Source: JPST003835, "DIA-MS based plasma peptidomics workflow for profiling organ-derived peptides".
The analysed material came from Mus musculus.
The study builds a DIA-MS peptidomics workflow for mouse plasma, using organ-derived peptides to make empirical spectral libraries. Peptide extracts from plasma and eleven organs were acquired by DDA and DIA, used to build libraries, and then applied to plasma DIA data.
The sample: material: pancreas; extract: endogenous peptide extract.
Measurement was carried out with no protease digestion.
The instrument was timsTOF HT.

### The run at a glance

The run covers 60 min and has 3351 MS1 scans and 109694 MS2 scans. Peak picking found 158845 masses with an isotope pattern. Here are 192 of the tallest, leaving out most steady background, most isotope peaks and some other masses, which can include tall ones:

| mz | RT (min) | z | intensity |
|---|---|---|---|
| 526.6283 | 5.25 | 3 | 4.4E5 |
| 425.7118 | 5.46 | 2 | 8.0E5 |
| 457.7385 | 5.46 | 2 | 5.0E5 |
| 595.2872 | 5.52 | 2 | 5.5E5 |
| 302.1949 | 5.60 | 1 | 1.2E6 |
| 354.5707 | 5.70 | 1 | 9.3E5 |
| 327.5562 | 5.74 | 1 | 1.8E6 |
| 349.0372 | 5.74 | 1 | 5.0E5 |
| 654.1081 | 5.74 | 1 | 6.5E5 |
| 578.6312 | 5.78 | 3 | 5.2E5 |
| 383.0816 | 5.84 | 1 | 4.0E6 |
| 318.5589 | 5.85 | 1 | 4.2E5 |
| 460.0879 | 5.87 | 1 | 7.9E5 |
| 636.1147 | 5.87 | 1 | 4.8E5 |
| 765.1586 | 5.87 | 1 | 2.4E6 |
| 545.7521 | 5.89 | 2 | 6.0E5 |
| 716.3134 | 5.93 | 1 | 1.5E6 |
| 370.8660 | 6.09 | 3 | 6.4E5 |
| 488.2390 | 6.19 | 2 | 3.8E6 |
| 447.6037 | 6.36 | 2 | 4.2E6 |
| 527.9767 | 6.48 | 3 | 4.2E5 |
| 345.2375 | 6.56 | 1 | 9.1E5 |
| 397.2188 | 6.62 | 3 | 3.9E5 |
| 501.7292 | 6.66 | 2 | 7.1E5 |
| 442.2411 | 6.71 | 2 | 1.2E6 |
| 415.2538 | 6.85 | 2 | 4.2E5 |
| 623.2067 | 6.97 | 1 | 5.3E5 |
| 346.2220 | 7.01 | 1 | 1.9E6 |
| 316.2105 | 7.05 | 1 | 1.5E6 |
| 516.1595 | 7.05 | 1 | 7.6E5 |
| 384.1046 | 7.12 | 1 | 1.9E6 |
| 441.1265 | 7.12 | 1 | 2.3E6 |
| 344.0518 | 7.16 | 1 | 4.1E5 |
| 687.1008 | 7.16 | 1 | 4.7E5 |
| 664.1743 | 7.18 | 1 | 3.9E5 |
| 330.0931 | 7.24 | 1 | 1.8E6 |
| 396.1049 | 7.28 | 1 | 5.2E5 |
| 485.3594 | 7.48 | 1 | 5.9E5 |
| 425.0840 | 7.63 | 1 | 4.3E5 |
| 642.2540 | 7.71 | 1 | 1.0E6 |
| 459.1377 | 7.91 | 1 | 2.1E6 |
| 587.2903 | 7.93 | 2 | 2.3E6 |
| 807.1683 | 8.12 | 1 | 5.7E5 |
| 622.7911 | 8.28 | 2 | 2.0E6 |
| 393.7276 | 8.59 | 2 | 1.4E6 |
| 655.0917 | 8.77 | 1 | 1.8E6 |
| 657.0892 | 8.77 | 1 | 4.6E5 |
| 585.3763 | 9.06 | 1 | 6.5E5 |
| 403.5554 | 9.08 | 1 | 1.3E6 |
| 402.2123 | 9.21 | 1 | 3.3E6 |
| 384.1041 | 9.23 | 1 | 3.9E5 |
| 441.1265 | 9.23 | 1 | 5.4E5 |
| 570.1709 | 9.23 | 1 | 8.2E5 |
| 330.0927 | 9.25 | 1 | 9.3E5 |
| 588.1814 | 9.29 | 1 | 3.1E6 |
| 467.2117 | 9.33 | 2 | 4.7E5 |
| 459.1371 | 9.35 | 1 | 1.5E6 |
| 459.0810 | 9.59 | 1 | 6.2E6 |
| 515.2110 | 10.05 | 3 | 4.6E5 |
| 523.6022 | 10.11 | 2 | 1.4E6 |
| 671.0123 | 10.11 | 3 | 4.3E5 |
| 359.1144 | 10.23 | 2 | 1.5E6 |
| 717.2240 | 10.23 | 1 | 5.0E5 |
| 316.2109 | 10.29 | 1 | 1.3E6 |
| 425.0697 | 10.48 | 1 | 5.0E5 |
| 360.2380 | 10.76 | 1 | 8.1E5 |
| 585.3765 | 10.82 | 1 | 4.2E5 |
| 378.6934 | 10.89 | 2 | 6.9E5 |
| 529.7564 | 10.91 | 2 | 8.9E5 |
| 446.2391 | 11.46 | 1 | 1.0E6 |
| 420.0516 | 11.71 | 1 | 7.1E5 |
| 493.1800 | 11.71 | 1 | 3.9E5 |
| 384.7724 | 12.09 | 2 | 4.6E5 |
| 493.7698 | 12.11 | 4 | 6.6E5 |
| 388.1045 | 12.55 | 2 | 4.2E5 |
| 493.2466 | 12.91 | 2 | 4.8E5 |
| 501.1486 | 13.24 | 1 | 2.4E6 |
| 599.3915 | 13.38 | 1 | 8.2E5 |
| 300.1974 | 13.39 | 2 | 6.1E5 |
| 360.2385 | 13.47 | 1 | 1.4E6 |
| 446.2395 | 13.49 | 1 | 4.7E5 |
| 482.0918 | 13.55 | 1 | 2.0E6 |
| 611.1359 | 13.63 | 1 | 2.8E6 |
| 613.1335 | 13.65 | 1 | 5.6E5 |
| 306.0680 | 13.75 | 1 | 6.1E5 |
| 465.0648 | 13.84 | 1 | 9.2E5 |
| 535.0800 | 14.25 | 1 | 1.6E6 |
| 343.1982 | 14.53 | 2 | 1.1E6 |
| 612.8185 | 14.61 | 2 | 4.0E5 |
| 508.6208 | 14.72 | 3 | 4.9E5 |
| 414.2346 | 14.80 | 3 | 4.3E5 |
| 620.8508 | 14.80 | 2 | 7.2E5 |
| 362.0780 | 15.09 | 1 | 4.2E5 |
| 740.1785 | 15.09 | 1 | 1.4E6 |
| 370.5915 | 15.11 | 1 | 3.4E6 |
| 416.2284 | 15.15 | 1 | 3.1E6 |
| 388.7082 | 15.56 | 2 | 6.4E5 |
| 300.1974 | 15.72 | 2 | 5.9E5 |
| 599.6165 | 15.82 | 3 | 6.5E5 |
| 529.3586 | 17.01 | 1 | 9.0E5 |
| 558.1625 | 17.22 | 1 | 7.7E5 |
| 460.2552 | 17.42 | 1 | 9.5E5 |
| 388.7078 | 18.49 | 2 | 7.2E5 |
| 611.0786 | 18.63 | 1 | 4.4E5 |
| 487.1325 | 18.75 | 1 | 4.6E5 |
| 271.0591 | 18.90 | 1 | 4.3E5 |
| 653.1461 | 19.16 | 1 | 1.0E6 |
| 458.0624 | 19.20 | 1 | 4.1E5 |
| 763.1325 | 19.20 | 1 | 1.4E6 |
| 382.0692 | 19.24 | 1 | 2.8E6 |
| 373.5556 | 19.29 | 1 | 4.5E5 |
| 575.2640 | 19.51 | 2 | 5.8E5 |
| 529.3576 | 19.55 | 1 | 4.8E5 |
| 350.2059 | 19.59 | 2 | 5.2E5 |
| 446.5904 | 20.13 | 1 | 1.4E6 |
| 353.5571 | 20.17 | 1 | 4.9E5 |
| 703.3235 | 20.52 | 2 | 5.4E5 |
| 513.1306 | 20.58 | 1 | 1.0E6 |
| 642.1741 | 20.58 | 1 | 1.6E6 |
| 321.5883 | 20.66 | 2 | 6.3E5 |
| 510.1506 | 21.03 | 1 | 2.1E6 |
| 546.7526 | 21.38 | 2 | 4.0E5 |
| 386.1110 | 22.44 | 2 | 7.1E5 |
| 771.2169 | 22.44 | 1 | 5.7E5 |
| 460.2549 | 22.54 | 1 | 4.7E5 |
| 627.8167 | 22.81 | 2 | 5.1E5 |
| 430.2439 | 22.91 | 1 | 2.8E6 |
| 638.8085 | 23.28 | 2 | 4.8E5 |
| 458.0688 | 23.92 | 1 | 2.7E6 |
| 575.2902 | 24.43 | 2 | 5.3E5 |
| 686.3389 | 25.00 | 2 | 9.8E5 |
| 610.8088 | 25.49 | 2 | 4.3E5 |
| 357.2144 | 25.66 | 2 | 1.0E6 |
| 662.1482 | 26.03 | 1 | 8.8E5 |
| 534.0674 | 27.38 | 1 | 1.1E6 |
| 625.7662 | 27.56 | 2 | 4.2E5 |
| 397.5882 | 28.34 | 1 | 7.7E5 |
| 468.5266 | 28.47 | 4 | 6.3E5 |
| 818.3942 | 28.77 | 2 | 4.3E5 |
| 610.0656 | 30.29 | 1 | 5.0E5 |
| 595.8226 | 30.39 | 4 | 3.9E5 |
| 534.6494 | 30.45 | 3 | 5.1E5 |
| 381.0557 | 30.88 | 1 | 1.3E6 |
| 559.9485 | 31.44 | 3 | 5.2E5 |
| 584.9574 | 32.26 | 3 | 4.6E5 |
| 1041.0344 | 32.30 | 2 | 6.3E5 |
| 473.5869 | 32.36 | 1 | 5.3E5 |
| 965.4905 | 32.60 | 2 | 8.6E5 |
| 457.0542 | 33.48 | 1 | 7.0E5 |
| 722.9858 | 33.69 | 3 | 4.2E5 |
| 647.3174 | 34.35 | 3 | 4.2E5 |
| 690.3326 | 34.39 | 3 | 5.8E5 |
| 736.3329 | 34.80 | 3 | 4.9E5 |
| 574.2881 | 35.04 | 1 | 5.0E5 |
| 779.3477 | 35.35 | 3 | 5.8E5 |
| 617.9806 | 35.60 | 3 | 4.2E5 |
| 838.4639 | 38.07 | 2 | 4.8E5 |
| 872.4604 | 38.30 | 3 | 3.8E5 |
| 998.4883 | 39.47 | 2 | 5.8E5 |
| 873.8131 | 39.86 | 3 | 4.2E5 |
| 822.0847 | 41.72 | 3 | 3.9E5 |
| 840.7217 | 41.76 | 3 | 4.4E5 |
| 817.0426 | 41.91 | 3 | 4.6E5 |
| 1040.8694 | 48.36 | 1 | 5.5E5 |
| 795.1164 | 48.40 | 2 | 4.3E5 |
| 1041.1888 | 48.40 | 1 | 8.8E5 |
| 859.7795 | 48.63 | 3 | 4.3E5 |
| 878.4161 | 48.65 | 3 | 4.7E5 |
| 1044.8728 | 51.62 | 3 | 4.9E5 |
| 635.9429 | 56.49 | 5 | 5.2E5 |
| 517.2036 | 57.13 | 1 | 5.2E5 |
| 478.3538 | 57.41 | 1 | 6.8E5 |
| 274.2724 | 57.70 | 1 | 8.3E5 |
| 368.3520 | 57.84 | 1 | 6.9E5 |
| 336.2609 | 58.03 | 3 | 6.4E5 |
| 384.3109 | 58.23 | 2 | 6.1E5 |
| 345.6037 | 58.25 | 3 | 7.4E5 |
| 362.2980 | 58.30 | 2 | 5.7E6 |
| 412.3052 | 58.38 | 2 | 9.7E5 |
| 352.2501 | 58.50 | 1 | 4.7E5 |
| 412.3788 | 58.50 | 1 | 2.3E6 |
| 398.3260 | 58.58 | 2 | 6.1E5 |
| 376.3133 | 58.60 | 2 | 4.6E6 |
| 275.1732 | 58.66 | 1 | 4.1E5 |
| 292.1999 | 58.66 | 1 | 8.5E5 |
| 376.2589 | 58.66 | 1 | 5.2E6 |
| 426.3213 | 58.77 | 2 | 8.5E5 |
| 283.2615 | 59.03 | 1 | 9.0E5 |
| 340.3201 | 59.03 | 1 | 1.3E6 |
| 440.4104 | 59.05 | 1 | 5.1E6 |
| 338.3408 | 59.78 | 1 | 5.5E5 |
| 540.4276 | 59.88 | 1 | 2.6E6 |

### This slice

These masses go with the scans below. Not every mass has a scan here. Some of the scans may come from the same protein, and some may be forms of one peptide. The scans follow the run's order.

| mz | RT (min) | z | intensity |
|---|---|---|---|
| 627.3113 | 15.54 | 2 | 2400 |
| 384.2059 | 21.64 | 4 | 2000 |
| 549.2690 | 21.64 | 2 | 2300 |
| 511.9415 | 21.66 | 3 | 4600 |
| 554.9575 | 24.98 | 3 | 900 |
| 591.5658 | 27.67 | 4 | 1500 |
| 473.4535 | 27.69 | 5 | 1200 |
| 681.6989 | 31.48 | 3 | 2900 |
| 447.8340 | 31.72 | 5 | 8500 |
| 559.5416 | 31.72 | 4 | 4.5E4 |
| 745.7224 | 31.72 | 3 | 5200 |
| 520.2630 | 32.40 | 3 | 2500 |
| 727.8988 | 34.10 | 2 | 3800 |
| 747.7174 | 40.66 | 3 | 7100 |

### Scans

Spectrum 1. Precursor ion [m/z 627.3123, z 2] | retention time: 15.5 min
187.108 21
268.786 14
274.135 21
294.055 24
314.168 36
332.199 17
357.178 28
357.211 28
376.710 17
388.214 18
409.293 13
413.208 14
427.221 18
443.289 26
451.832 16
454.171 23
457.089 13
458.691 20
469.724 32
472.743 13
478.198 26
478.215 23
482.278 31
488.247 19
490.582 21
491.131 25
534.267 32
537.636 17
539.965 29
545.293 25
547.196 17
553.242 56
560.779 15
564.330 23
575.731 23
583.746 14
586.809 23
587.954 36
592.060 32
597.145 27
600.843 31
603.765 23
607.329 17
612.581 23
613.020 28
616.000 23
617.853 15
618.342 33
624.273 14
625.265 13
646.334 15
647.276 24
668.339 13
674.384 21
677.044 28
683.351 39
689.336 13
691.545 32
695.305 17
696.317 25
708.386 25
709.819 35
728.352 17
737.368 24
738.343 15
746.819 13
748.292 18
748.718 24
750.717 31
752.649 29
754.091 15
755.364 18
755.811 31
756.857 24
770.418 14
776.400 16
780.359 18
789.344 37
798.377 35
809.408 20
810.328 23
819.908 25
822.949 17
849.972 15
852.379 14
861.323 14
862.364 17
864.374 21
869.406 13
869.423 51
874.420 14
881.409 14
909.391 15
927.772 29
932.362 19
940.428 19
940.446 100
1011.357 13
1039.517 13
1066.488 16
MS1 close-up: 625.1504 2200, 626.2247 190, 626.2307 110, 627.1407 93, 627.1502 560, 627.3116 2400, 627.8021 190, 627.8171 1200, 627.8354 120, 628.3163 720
Assignment: VDVAADNSHVLN (strong, 90%)
Protein: Protein disulfide-isomerase A2 (Pdia2, D3Z6P0)
Ion assignments: y4 482.278 | y6 683.351 | y7 798.377 | y8 869.406 | y9 940.446 | y10 1039.517 | b3 314.168 | b9 909.391 | y7-H2O 780.359 | y8-NH3 852.379 | a2 187.108 | a9 881.409

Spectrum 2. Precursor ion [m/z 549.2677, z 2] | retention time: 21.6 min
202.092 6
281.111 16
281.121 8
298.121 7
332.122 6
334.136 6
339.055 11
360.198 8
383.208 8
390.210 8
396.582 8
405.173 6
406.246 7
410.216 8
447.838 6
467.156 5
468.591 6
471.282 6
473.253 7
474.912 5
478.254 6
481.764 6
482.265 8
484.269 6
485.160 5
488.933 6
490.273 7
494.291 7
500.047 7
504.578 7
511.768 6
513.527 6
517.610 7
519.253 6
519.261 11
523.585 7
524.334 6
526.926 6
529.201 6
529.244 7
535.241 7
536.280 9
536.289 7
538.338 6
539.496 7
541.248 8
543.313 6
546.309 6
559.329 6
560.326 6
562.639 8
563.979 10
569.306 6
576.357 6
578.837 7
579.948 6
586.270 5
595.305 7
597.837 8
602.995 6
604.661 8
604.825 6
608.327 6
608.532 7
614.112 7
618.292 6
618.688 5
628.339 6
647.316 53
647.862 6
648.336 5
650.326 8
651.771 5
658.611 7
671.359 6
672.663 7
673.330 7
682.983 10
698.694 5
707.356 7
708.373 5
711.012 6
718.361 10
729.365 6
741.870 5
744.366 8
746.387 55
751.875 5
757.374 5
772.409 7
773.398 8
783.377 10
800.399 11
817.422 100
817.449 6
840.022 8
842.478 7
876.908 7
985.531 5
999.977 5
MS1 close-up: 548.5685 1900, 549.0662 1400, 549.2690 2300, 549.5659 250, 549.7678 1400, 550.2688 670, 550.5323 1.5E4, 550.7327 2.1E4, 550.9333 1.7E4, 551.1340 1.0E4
Assignment: KNFEQVAFD (moderate, 80%)
Protein: Protein disulfide-isomerase A2 (Pdia2, D3Z6P0), if the peptide is right
Ion assignments: y2 281.111 | b3 390.210 | b4 519.253 | b5 647.316 | b6 746.387 | b7 817.422 | y3-H2O 334.136 | b6-NH3 729.365 | b7-NH3 800.399 | int FEQ 405.173

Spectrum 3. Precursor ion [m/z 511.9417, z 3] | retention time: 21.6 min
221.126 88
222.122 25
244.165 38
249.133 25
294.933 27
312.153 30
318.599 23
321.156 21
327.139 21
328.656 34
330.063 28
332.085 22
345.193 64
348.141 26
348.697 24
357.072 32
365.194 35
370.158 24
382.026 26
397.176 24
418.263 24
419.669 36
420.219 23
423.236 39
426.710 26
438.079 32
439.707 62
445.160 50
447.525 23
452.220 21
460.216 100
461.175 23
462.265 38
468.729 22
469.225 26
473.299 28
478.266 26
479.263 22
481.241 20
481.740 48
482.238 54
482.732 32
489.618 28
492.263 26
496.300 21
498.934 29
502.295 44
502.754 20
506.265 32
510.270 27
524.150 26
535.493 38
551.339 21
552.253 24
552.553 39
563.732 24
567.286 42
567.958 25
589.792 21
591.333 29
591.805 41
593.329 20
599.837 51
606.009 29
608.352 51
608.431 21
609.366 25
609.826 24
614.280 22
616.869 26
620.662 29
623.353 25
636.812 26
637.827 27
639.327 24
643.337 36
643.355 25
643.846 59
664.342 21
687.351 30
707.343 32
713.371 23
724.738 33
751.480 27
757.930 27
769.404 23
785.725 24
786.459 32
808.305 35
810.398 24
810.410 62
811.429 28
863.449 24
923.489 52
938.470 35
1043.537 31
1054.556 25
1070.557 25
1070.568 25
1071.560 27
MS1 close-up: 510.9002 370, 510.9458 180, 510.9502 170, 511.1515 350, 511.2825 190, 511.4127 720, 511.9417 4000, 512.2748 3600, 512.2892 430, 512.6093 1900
Assignment: TFSKFLDSGGHLPK (very strong, 99%)
Protein: Protein disulfide-isomerase A2 (Pdia2, D3Z6P0)
Ion assignments: y2 244.165 | y5 551.339 | y6 608.352 | y8 810.410 | y9 923.489 | y10 1070.568 | y11^2 599.837 | y12^2 643.355 | b7^2 420.219 | y6-NH3 591.333 | b12-H2O^2 636.812 | a2 221.126 | precursor-NH3^3 506.265

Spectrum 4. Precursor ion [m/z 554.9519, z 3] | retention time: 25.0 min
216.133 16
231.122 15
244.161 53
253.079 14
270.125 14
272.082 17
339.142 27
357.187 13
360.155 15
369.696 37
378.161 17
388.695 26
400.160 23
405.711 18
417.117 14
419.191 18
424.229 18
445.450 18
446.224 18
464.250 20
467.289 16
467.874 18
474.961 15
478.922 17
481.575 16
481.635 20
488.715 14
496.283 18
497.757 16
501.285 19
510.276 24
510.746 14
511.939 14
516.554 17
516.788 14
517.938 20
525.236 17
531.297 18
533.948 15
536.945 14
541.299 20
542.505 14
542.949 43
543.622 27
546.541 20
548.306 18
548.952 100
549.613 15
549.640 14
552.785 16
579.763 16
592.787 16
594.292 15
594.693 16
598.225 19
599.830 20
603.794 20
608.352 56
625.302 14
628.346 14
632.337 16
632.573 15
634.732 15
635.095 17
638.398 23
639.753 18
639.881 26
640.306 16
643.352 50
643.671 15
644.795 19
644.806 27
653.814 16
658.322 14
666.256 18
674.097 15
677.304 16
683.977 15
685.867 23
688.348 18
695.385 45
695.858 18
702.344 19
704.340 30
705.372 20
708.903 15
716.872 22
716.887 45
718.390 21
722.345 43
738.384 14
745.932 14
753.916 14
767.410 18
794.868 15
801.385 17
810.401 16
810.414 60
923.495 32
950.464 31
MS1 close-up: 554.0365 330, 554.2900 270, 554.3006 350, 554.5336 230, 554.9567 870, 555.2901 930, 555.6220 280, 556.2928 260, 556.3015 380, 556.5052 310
Relative to scan 3, this peptide measures about 129.03 Da heavier. Recurring here: that scan's y2, y6, y8, y9, y11^2 and y12^2.
Assignment: ETFSKFLDSGGHLPK (very strong, 99%)
Protein: Protein disulfide-isomerase A2 (Pdia2, D3Z6P0)
Ion assignments: y2 244.161 | y6 608.352 | y7 695.385 | y8 810.414 | y8^2 405.711 | y9 923.495 | y11^2 599.830 | y12^2 643.352 | y13^2 716.887 | y14^2 767.410 | y14^3 511.939 | b3 378.161 | b12^2 653.814 | b3-H2O 360.155 | b6-H2O 722.345 | b8-H2O 950.464 | b12-H2O^2 644.806 | precursor-H2O^3 548.952 | int SGGH 339.142 | int TFSK 464.250 | int FSKF 510.276

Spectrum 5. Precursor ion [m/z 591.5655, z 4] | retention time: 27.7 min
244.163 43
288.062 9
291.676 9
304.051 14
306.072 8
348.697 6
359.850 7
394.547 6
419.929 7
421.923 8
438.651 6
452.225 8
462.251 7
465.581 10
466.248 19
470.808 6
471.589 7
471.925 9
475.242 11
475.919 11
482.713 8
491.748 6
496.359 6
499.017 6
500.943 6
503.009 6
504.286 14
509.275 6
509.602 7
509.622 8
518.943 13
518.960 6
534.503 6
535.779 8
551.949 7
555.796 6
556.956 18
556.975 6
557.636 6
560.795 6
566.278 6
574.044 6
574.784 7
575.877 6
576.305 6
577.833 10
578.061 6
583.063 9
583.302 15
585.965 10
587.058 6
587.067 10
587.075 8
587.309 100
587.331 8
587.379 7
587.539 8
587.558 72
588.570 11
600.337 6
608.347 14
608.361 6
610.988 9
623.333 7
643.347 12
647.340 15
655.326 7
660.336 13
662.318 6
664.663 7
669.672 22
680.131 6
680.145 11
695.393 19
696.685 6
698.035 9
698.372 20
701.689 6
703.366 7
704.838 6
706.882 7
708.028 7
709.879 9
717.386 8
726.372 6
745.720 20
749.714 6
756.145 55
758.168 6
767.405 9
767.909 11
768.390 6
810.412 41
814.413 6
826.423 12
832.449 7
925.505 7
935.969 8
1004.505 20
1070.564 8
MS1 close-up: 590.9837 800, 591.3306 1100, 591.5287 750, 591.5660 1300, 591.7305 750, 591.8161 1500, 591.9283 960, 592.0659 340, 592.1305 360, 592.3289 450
Against scan 4, the neutral mass is about 700.40 Da heavier. Recurring here: that scan's y2, y6, y7, y8, y12^2 and y14^2.
Assignment: KSTRDLETFSKFLDSGGHLPK (very strong, 99%)
Protein: Protein disulfide-isomerase A2 (Pdia2, D3Z6P0)
Ion assignments: y2 244.163 | y6 608.347 | y7 695.393 | y8 810.412 | y9^2 462.251 | y10 1070.564 | y10^2 535.779 | y12^2 643.347 | y14^2 767.405 | y20^3 745.720 | b8^2 466.248 | b10^2 583.302 | b11^2 647.340 | b14^3 556.956 | b15^3 585.965 | b18^3 669.672 | b10-NH3^2 574.784 | b14-NH3^2 826.423 | precursor-H2O^4 587.058 | precursor-NH3^4 587.309 | y14^2 13C 767.909

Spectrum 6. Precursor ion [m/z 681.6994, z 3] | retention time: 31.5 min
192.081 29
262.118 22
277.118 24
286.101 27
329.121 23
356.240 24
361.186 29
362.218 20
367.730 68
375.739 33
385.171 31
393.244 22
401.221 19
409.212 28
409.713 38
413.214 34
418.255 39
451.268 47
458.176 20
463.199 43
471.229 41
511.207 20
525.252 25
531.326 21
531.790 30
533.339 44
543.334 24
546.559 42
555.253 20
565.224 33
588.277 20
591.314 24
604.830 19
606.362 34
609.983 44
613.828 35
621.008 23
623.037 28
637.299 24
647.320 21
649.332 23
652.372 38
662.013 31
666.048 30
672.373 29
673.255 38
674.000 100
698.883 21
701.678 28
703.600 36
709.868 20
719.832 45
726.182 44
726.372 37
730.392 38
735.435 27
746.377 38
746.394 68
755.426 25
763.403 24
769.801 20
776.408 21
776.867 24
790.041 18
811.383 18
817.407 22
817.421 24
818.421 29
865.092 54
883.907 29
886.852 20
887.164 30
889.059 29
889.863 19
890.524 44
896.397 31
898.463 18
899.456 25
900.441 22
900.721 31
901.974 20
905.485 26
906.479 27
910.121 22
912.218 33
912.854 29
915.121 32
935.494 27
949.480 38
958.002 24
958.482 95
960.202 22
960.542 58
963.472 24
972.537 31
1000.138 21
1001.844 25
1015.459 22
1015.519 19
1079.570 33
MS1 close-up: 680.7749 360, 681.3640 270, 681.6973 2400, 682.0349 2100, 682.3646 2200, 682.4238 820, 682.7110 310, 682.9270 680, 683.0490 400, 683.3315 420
Assignment: KNFEQVAFDETKNVFVK (strong, 90%)
Protein: Protein disulfide-isomerase A2 (Pdia2, D3Z6P0)
Ion assignments: y3 393.244 | y5 606.362 | y6^2 367.730 | y7^2 418.255 | y9 1079.570 | y10^2 613.828 | y11^2 649.332 | y12^2 698.883 | y16^2 958.002 | b5 647.320 | b6 746.377 | b7 817.421 | b7^2 409.212 | b15^2 899.456 | y10-H2O^2 604.830 | y14-H2O^2 818.421 | y16-NH3^2 949.480 | b14-NH3^2 817.407 | a3 362.218

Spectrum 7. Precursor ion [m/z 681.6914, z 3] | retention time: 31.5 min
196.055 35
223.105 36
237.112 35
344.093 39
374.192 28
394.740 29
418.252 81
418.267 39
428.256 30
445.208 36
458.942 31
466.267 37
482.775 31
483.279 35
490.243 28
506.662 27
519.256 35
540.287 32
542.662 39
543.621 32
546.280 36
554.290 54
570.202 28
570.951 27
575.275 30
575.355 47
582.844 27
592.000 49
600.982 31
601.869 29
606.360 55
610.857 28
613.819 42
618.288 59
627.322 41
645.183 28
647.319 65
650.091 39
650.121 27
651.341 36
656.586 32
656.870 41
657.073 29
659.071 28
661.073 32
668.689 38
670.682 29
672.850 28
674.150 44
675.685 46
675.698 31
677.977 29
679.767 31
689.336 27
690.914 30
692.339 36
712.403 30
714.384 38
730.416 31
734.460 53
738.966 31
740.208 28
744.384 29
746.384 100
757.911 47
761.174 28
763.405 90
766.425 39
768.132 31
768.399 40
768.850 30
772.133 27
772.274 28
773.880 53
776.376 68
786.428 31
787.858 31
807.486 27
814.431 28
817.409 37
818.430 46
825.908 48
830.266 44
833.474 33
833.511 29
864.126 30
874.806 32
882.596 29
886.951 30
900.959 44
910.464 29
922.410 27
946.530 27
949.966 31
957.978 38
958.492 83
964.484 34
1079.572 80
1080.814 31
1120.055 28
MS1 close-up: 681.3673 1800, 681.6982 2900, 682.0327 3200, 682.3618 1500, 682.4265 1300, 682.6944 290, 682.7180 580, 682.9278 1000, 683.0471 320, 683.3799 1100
Same precursor as scan 6 and at about the same time. The peaks in common include that scan's b5, b6, b7, y5, y7^2, y9 and y10^2.
Assignment: KNFEQVAFDETKNVFVK (very strong, 99%)
Protein: Protein disulfide-isomerase A2 (Pdia2, D3Z6P0)
Ion assignments: y5 606.360 | y6 734.460 | y7^2 418.252 | y8^2 482.775 | y9 1079.572 | y9^2 540.287 | y10^2 613.819 | y15^2 900.959 | y16^2 957.978 | b4 519.256 | b5 647.319 | b6 746.384 | b7 817.409 | b8 964.484 | b13^2 776.376 | b14^2 825.908 | y8-H2O 946.530 | y14-H2O^2 818.430 | precursor-H2O^3 675.685 | y8^2 13C 483.279

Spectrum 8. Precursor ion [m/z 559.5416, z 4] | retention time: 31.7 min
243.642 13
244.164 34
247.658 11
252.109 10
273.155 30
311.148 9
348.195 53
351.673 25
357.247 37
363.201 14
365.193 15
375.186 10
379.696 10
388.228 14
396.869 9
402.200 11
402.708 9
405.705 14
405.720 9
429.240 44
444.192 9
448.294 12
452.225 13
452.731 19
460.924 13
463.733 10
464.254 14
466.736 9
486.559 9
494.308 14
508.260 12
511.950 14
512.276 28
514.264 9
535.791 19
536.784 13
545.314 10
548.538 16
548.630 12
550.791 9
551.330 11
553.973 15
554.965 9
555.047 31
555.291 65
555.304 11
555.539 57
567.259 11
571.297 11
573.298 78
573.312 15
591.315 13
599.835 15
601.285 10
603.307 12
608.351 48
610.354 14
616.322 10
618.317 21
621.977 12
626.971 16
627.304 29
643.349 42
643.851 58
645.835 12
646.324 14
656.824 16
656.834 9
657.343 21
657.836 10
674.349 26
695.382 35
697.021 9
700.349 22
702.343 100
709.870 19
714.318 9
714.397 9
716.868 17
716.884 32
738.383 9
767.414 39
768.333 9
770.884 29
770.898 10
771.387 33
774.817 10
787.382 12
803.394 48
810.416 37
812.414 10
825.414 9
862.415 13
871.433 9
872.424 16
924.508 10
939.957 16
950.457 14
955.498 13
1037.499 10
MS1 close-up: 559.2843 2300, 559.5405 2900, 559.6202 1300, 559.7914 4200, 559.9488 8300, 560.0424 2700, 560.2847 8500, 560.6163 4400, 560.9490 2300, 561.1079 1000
Relative to scan 5, this peptide measures about 128.10 Da lighter. The peaks in common include scan 5's y2, y6, y7, y8, y10^2, y12^2 and y14^2. Shifted by that mass, divided by the ion's charge: scan 5's b8^2 to 402.200 (b7^2 here), b14^3 to 514.264 (b13^3 here), b18^3 to 626.971 (b17^3 here).
Assignment: STRDLETFSKFLDSGGHLPK (very strong, 99%)
Protein: Protein disulfide-isomerase A2 (Pdia2, D3Z6P0)
Ion assignments: y2 244.164 | y3 357.247 | y4 494.308 | y4^2 247.658 | y5 551.330 | y6 608.351 | y7 695.382 | y7^2 348.195 | y8 810.416 | y8^2 405.705 | y10^2 535.791 | y11^2 599.835 | y12^2 643.349 | y12^3 429.240 | y13^2 716.884 | y14^2 767.414 | y14^3 511.950 | y15^3 554.965 | b5 573.298 | b6 702.343 | b6^2 351.673 | b7 803.394 | b7^2 402.200 | b8 950.457 | b9 1037.499 | b11^2 656.834 | b13^2 770.884 | b13^3 514.264 | b16^2 871.433 | b17^2 939.957 | b17^3 626.971 | b19^3 697.021 | y6-NH3 591.315 | b8-H2O^2 466.736 | b16-H2O^2 862.415 | a6 674.349 | precursor-H2O^4 555.047 | precursor-NH3^4 555.291 | int GGH 252.109 | int FSK 363.201 | int GGHL 365.193 | int TFSK 464.254 | y15^3 13C 555.304 | precursor-NH3^4 13C 555.539 | b17^3 13C 627.304 | y12^2 13C 643.851 | b13^2 13C 771.387

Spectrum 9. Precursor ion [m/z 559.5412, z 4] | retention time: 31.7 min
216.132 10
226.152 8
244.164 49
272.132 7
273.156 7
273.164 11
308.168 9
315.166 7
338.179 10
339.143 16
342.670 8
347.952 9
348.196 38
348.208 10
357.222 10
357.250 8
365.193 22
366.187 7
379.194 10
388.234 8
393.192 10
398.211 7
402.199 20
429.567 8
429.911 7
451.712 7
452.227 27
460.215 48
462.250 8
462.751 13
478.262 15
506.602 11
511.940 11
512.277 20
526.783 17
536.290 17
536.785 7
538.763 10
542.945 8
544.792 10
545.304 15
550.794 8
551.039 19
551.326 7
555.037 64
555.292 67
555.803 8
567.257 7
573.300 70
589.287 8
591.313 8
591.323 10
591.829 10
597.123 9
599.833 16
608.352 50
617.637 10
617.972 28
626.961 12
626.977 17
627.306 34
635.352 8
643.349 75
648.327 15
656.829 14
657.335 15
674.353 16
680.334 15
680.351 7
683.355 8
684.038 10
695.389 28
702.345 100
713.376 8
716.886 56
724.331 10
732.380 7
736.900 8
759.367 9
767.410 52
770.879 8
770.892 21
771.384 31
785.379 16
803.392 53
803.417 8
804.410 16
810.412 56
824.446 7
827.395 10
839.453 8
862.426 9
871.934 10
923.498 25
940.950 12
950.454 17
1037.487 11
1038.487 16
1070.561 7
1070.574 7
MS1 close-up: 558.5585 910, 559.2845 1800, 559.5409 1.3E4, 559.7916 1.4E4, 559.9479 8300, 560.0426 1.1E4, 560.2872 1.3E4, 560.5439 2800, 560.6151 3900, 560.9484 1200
Same precursor as scan 8 and at about the same time. Recurring here: scan 8's y7, y7^2, y8, y11^2, y12^2, y13^2, y14^2 and y14^3.
Assignment: STRDLETFSKFLDSGGHLPK (very strong, 99%)
Protein: Protein disulfide-isomerase A2 (Pdia2, D3Z6P0)
Ion assignments: y2 244.164 | y3 357.250 | y5 551.326 | y6 608.352 | y7 695.389 | y7^2 348.196 | y8 810.412 | y9 923.498 | y9^2 462.250 | y10 1070.561 | y11^2 599.833 | y12^2 643.349 | y13^2 716.886 | y13^3 478.262 | y14^2 767.410 | y14^3 511.940 | b4 460.215 | b5 573.300 | b6 702.345 | b7 803.392 | b7^2 402.199 | b8 950.454 | b9 1037.487 | b11^2 656.829 | b12^2 713.376 | b13^2 770.892 | b17^3 626.977 | y6-NH3 591.323 | y10-H2O^2 526.783 | b6-H2O^2 342.670 | b7-H2O 785.379 | b7-H2O^2 393.192 | b11-NH3^2 648.327 | b16-H2O^2 862.426 | a5 545.304 | precursor-H2O^4 555.037 | precursor-NH3^4 555.292 | int SGGH 339.143 | int GGHL 365.193 | y14^3 13C 512.277 | b17^3 13C 627.306 | b11^2 13C 657.335

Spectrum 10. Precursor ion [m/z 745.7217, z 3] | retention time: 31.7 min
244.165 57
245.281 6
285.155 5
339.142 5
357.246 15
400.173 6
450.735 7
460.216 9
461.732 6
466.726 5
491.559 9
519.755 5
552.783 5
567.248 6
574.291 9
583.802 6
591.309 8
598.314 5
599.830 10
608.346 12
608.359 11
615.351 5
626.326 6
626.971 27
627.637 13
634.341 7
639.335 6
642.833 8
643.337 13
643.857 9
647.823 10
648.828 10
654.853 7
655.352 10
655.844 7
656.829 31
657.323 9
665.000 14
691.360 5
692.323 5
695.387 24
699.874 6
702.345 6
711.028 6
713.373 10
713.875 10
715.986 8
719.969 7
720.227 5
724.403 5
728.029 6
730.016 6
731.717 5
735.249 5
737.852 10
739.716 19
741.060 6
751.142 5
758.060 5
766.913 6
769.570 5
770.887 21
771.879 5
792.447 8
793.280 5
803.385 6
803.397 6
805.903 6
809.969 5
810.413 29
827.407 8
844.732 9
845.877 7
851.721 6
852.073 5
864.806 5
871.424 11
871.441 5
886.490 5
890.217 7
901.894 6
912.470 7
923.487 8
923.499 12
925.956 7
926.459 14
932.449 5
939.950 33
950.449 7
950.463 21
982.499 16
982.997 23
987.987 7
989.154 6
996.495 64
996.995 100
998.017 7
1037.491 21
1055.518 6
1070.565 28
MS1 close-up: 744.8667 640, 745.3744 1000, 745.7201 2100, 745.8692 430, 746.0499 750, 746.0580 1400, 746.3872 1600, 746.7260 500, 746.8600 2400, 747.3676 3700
Same neutral mass as scan 8, in a different charge state and at about the same time. Shared peaks include that scan's b17^2, y2, y3, y6, y7, y8, y11^2 and y12^2.
Assignment: STRDLETFSKFLDSGGHLPK (very strong, 99%)
Protein: Protein disulfide-isomerase A2 (Pdia2, D3Z6P0)
Ion assignments: y2 244.165 | y3 357.246 | y6 608.346 | y7 695.387 | y8 810.413 | y9 923.499 | y10 1070.565 | y11^2 599.830 | y12^2 643.337 | b4 460.216 | b6 702.345 | b7 803.385 | b8 950.463 | b9 1037.491 | b11^2 656.829 | b12^2 713.373 | b13^2 770.887 | b16^2 871.424 | b17^2 939.950 | b18^2 996.495 | y11-NH3^2 591.309 | y12-H2O^2 634.341 | b8-H2O 932.449 | b8-H2O^2 466.726 | b10-H2O^2 574.291 | b11-H2O^2 647.823 | b14-NH3^2 805.903 | b18-NH3^2 987.987 | precursor-H2O^3 739.716 | int SGGH 339.142 | b12^2 13C 713.875 | b18^2 13C 996.995

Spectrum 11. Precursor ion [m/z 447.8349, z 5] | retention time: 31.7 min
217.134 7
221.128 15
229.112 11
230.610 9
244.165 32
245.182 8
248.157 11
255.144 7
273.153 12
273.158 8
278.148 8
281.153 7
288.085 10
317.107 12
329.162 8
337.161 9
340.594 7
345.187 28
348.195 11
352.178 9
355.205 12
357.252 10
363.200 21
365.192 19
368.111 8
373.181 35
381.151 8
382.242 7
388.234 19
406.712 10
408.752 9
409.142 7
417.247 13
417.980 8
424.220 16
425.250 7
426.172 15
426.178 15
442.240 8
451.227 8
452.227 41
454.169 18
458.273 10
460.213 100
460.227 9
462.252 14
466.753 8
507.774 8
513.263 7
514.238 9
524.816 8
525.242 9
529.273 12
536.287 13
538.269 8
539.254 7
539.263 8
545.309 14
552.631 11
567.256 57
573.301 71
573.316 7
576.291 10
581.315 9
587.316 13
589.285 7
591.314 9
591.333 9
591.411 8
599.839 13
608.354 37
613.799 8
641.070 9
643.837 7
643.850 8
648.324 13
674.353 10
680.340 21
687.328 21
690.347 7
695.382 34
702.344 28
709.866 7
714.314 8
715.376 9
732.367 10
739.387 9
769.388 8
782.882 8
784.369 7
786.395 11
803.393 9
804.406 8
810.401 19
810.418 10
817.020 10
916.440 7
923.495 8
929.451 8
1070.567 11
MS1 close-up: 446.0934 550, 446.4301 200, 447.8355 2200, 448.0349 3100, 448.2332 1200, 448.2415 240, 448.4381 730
The same neutral mass as scan 8, in a different charge state and at about the same time. The peaks in common include that scan's b7, y2, y3, y6, y7, y7^2, y8 and y11^2.
Assignment: STRDLETFSKFLDSGGHLPK (very strong, 99%)
Protein: Protein disulfide-isomerase A2 (Pdia2, D3Z6P0)
Ion assignments: y2 244.165 | y3 357.252 | y6 608.354 | y7 695.382 | y7^2 348.195 | y8 810.418 | y9 923.495 | y9^2 462.252 | y10 1070.567 | y11^2 599.839 | b3 345.187 | b4 460.213 | b4^2 230.610 | b5 573.301 | b6 702.344 | b7 803.393 | y6-NH3 591.333 | y11-NH3^2 591.314 | b5-H2O^2 278.148 | b11-NH3^2 648.324 | a5 545.309 | a6 674.353 | int GGHL 365.192 | int TRD 373.181

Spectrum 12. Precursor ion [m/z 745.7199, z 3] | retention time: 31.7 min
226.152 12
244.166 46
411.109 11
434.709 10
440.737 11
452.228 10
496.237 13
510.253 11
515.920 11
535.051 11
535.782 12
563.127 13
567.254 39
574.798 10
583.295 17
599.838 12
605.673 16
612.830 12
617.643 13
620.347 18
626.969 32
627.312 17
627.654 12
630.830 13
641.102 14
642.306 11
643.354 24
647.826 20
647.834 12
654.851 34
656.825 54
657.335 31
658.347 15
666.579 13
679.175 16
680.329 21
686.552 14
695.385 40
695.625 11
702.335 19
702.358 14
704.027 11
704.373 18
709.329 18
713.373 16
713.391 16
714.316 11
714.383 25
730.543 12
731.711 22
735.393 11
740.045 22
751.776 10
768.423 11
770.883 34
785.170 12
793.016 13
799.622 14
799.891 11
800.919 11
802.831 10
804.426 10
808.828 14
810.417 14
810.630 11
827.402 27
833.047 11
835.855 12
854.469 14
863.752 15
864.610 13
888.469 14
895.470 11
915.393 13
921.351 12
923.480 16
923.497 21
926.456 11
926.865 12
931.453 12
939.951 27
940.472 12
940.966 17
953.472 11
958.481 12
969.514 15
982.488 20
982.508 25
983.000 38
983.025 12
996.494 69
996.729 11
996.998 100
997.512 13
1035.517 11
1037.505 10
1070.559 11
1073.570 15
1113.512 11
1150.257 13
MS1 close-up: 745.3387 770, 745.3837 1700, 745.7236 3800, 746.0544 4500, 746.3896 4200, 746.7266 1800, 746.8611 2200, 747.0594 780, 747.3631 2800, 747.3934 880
Same neutral mass as scan 11, in a different charge state and at about the same time. The peaks in common include scan 11's b6, y2, y7, y8, y9, y10 and y11^2.
Assignment: STRDLETFSKFLDSGGHLPK (very strong, 99%)
Protein: Protein disulfide-isomerase A2 (Pdia2, D3Z6P0)
Ion assignments: y2 244.166 | y7 695.385 | y8 810.417 | y9 923.497 | y10 1070.559 | y10^2 535.782 | y11^2 599.838 | y12^2 643.354 | y16^2 888.469 | b6 702.335 | b9 1037.505 | b10^2 583.295 | b11^2 656.825 | b12^2 713.373 | b13^2 770.883 | b17^2 939.951 | b18^2 996.494 | b9-H2O^2 510.253 | b11-H2O^2 647.826 | b12-H2O^2 704.373 | b17-NH3^2 931.453 | precursor-NH3^3 740.045 | b18^2 13C 996.998

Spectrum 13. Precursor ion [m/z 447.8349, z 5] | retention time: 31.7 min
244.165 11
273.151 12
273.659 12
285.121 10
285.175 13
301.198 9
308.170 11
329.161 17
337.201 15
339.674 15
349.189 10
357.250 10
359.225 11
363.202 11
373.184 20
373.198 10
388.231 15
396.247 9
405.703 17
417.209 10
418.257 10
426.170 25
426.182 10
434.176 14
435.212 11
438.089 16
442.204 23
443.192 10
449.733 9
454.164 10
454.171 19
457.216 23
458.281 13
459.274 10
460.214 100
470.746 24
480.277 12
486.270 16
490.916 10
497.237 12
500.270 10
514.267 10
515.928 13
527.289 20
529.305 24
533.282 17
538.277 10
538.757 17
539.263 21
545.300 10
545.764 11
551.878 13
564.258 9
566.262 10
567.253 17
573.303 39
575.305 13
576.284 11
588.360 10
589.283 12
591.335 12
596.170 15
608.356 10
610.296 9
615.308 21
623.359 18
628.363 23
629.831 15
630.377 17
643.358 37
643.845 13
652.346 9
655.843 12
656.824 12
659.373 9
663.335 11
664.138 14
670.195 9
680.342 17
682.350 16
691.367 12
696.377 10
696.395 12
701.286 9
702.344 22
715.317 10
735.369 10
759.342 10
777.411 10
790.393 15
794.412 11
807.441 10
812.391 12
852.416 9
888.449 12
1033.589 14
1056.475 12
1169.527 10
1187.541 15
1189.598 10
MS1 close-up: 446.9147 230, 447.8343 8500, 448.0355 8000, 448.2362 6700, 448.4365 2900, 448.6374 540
The same precursor as scan 11 and at about the same time. The peaks in common include that scan's b4, b5, b6, y2, y3 and y6.
Assignment: STRDLETFSKFLDSGGHLPK (very strong, 99%)
Protein: Protein disulfide-isomerase A2 (Pdia2, D3Z6P0)
Ion assignments: y2 244.165 | y3 357.250 | y6 608.356 | y8^2 405.703 | y12^2 643.358 | b4 460.214 | b5 573.303 | b6 702.344 | b11^2 656.824 | b13^3 514.267 | y6-NH3 591.335 | b4-H2O 442.204 | b4-NH3 443.192 | int GHL 308.170 | int FSK 363.202 | int TRD 373.184 | int TRDL 486.270

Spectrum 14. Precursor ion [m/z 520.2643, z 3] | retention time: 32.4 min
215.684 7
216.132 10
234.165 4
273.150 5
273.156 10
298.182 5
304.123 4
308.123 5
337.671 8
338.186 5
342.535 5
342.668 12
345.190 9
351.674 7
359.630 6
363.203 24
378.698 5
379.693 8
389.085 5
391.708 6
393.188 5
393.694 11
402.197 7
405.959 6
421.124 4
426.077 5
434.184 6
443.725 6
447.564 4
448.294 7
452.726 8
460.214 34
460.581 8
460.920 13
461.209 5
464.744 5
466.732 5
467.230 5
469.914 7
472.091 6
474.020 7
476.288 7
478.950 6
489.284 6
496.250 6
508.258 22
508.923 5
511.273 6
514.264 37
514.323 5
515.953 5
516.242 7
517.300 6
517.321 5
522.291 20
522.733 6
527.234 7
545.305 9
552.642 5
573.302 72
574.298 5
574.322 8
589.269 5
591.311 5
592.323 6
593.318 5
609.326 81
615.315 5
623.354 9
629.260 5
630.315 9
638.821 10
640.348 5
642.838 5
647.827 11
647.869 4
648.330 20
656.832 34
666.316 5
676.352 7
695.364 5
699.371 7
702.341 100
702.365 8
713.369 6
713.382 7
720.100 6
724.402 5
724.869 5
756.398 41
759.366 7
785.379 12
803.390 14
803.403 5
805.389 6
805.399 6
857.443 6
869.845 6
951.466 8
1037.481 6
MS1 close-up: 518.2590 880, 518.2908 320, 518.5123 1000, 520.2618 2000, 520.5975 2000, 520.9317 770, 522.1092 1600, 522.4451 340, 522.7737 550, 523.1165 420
Relative to scan 9, the neutral mass is about 676.36 Da lighter. The peaks in common include scan 9's b4, b5, b6, b7, b7^2, b9, b11^2 and b12^2. Shifted by that mass, divided by the ion's charge: that scan's y13^2 to 378.698 (y6^2 here).
Assignment: STRDLETFSKFLD (very strong, 99%)
Protein: Protein disulfide-isomerase A2 (Pdia2, D3Z6P0)
Ion assignments: y4 522.291 | y5 609.326 | y6 756.398 | y6^2 378.698 | y7 857.443 | b3 345.190 | b4 460.214 | b5 573.302 | b6 702.341 | b6^2 351.674 | b7 803.390 | b7^2 402.197 | b9 1037.481 | b11^2 656.832 | b12^2 713.369 | y5-H2O 591.311 | b6-H2O^2 342.668 | b7-H2O 785.379 | b7-H2O^2 393.188 | b8-H2O^2 466.732 | b10-H2O^2 574.298 | b11-H2O^2 647.827 | a5 545.305 | precursor-H2O^3 514.264 | int FSK 363.203 | int SKFL 476.288 | b8-H2O^2 13C 467.230

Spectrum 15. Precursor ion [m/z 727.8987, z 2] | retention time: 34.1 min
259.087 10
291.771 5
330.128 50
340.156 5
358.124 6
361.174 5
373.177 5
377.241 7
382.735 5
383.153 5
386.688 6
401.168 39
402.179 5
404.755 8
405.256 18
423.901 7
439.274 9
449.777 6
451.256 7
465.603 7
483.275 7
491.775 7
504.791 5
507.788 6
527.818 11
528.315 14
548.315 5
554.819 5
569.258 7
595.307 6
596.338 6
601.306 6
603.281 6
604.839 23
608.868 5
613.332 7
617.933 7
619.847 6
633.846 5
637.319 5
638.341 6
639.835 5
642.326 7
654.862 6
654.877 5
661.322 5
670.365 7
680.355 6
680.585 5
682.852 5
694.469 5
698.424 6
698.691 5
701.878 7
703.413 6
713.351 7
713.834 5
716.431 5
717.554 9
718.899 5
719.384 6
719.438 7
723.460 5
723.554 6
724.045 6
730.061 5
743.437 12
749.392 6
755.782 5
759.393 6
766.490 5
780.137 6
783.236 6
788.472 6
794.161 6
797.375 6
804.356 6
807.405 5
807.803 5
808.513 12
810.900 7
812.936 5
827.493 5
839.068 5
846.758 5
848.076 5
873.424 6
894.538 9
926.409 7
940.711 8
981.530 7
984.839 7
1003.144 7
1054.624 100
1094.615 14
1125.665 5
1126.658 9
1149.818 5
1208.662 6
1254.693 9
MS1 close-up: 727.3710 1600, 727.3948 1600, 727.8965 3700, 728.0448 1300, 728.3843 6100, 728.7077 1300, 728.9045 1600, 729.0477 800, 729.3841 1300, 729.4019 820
Assignment: AEEAPTLRLINVE (very strong, 99%)
Protein: Protein disulfide-isomerase A2 (Pdia2, D3Z6P0)
Ion assignments: y3 361.174 | y6 743.437 | y9 1054.624 | y9^2 527.818 | y10 1125.665 | y11 1254.693 | b3 330.128 | b4 401.168 | b9 981.530 | b10 1094.615 | b11 1208.662 | b11^2 604.839 | y10-NH3^2 554.819 | b4-H2O 383.153 | precursor-H2O^2 718.899 | precursor-NH3^2 719.384 | y9^2 13C 528.315

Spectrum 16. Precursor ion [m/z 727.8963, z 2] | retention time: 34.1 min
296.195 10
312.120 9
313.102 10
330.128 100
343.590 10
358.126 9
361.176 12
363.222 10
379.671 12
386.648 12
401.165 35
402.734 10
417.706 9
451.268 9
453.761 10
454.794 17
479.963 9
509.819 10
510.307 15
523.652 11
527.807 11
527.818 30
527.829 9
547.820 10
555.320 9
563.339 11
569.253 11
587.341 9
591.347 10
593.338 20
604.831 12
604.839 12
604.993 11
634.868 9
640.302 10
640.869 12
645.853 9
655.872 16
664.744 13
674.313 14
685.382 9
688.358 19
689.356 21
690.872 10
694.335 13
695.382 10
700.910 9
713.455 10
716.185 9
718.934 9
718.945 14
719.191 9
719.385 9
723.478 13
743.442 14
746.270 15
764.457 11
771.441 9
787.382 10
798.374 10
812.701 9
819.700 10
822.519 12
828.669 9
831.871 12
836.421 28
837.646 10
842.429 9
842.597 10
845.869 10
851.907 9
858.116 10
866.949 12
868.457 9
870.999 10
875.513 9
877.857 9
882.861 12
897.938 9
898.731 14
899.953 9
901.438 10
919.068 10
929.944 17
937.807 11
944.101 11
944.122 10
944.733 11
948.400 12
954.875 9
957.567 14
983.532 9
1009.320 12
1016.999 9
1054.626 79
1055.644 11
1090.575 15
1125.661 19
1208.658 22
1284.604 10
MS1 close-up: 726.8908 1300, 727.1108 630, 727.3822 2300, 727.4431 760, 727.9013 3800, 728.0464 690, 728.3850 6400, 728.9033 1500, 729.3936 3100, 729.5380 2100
Same precursor as scan 15 and at about the same time. Recurring here: scan 15's b4, b11, b11^2, y3, y6, y9, y9^2 and y10.
Assignment: AEEAPTLRLINVE (very strong, 99%)
Protein: Protein disulfide-isomerase A2 (Pdia2, D3Z6P0)
Ion assignments: y3 361.176 | y5 587.341 | y6 743.442 | y8 957.567 | y9 1054.626 | y9^2 527.818 | y10 1125.661 | y10^2 563.339 | b3 330.128 | b4 401.165 | b8 868.457 | b10^2 547.820 | b11 1208.658 | b11^2 604.839 | y6-H2O^2 363.222 | b3-H2O 312.120 | b7-H2O 694.335 | b12-NH3^2 645.853 | precursor-NH3^2 719.385

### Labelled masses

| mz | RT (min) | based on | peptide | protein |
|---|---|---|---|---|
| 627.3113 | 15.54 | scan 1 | VDVAADNSHVLN | Pdia2 |
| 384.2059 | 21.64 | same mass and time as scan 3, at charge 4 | TFSKFLDSGGHLPK | Pdia2 |
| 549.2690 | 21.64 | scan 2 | KNFEQVAFD (uncertain) | Pdia2, if the peptide is right |
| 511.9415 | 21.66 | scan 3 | TFSKFLDSGGHLPK | Pdia2 |
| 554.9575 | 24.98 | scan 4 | ETFSKFLDSGGHLPK | Pdia2 |
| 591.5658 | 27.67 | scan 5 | KSTRDLETFSKFLDSGGHLPK | Pdia2 |
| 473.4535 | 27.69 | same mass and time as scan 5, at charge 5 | KSTRDLETFSKFLDSGGHLPK | Pdia2 |
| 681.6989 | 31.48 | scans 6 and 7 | KNFEQVAFDETKNVFVK | Pdia2 |
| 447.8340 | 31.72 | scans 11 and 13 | STRDLETFSKFLDSGGHLPK | Pdia2 |
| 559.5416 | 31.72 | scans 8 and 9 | STRDLETFSKFLDSGGHLPK | Pdia2 |
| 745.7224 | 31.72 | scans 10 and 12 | STRDLETFSKFLDSGGHLPK | Pdia2 |
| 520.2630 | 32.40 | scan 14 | STRDLETFSKFLD | Pdia2 |
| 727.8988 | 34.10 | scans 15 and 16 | AEEAPTLRLINVE | Pdia2 |
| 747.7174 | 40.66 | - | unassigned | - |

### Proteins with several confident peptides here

- Scans 1, 3, 4, 5, 6, 7, 8, 9, 10, 11, 12, 13, 14, 15 and 16: 8 peptides of Protein disulfide-isomerase A2 (Pdia2, D3Z6P0). These scans cover residues 316-327, 333-345, 399-415 and 482-502 of its 527 residues. Scan 2 may belong here too.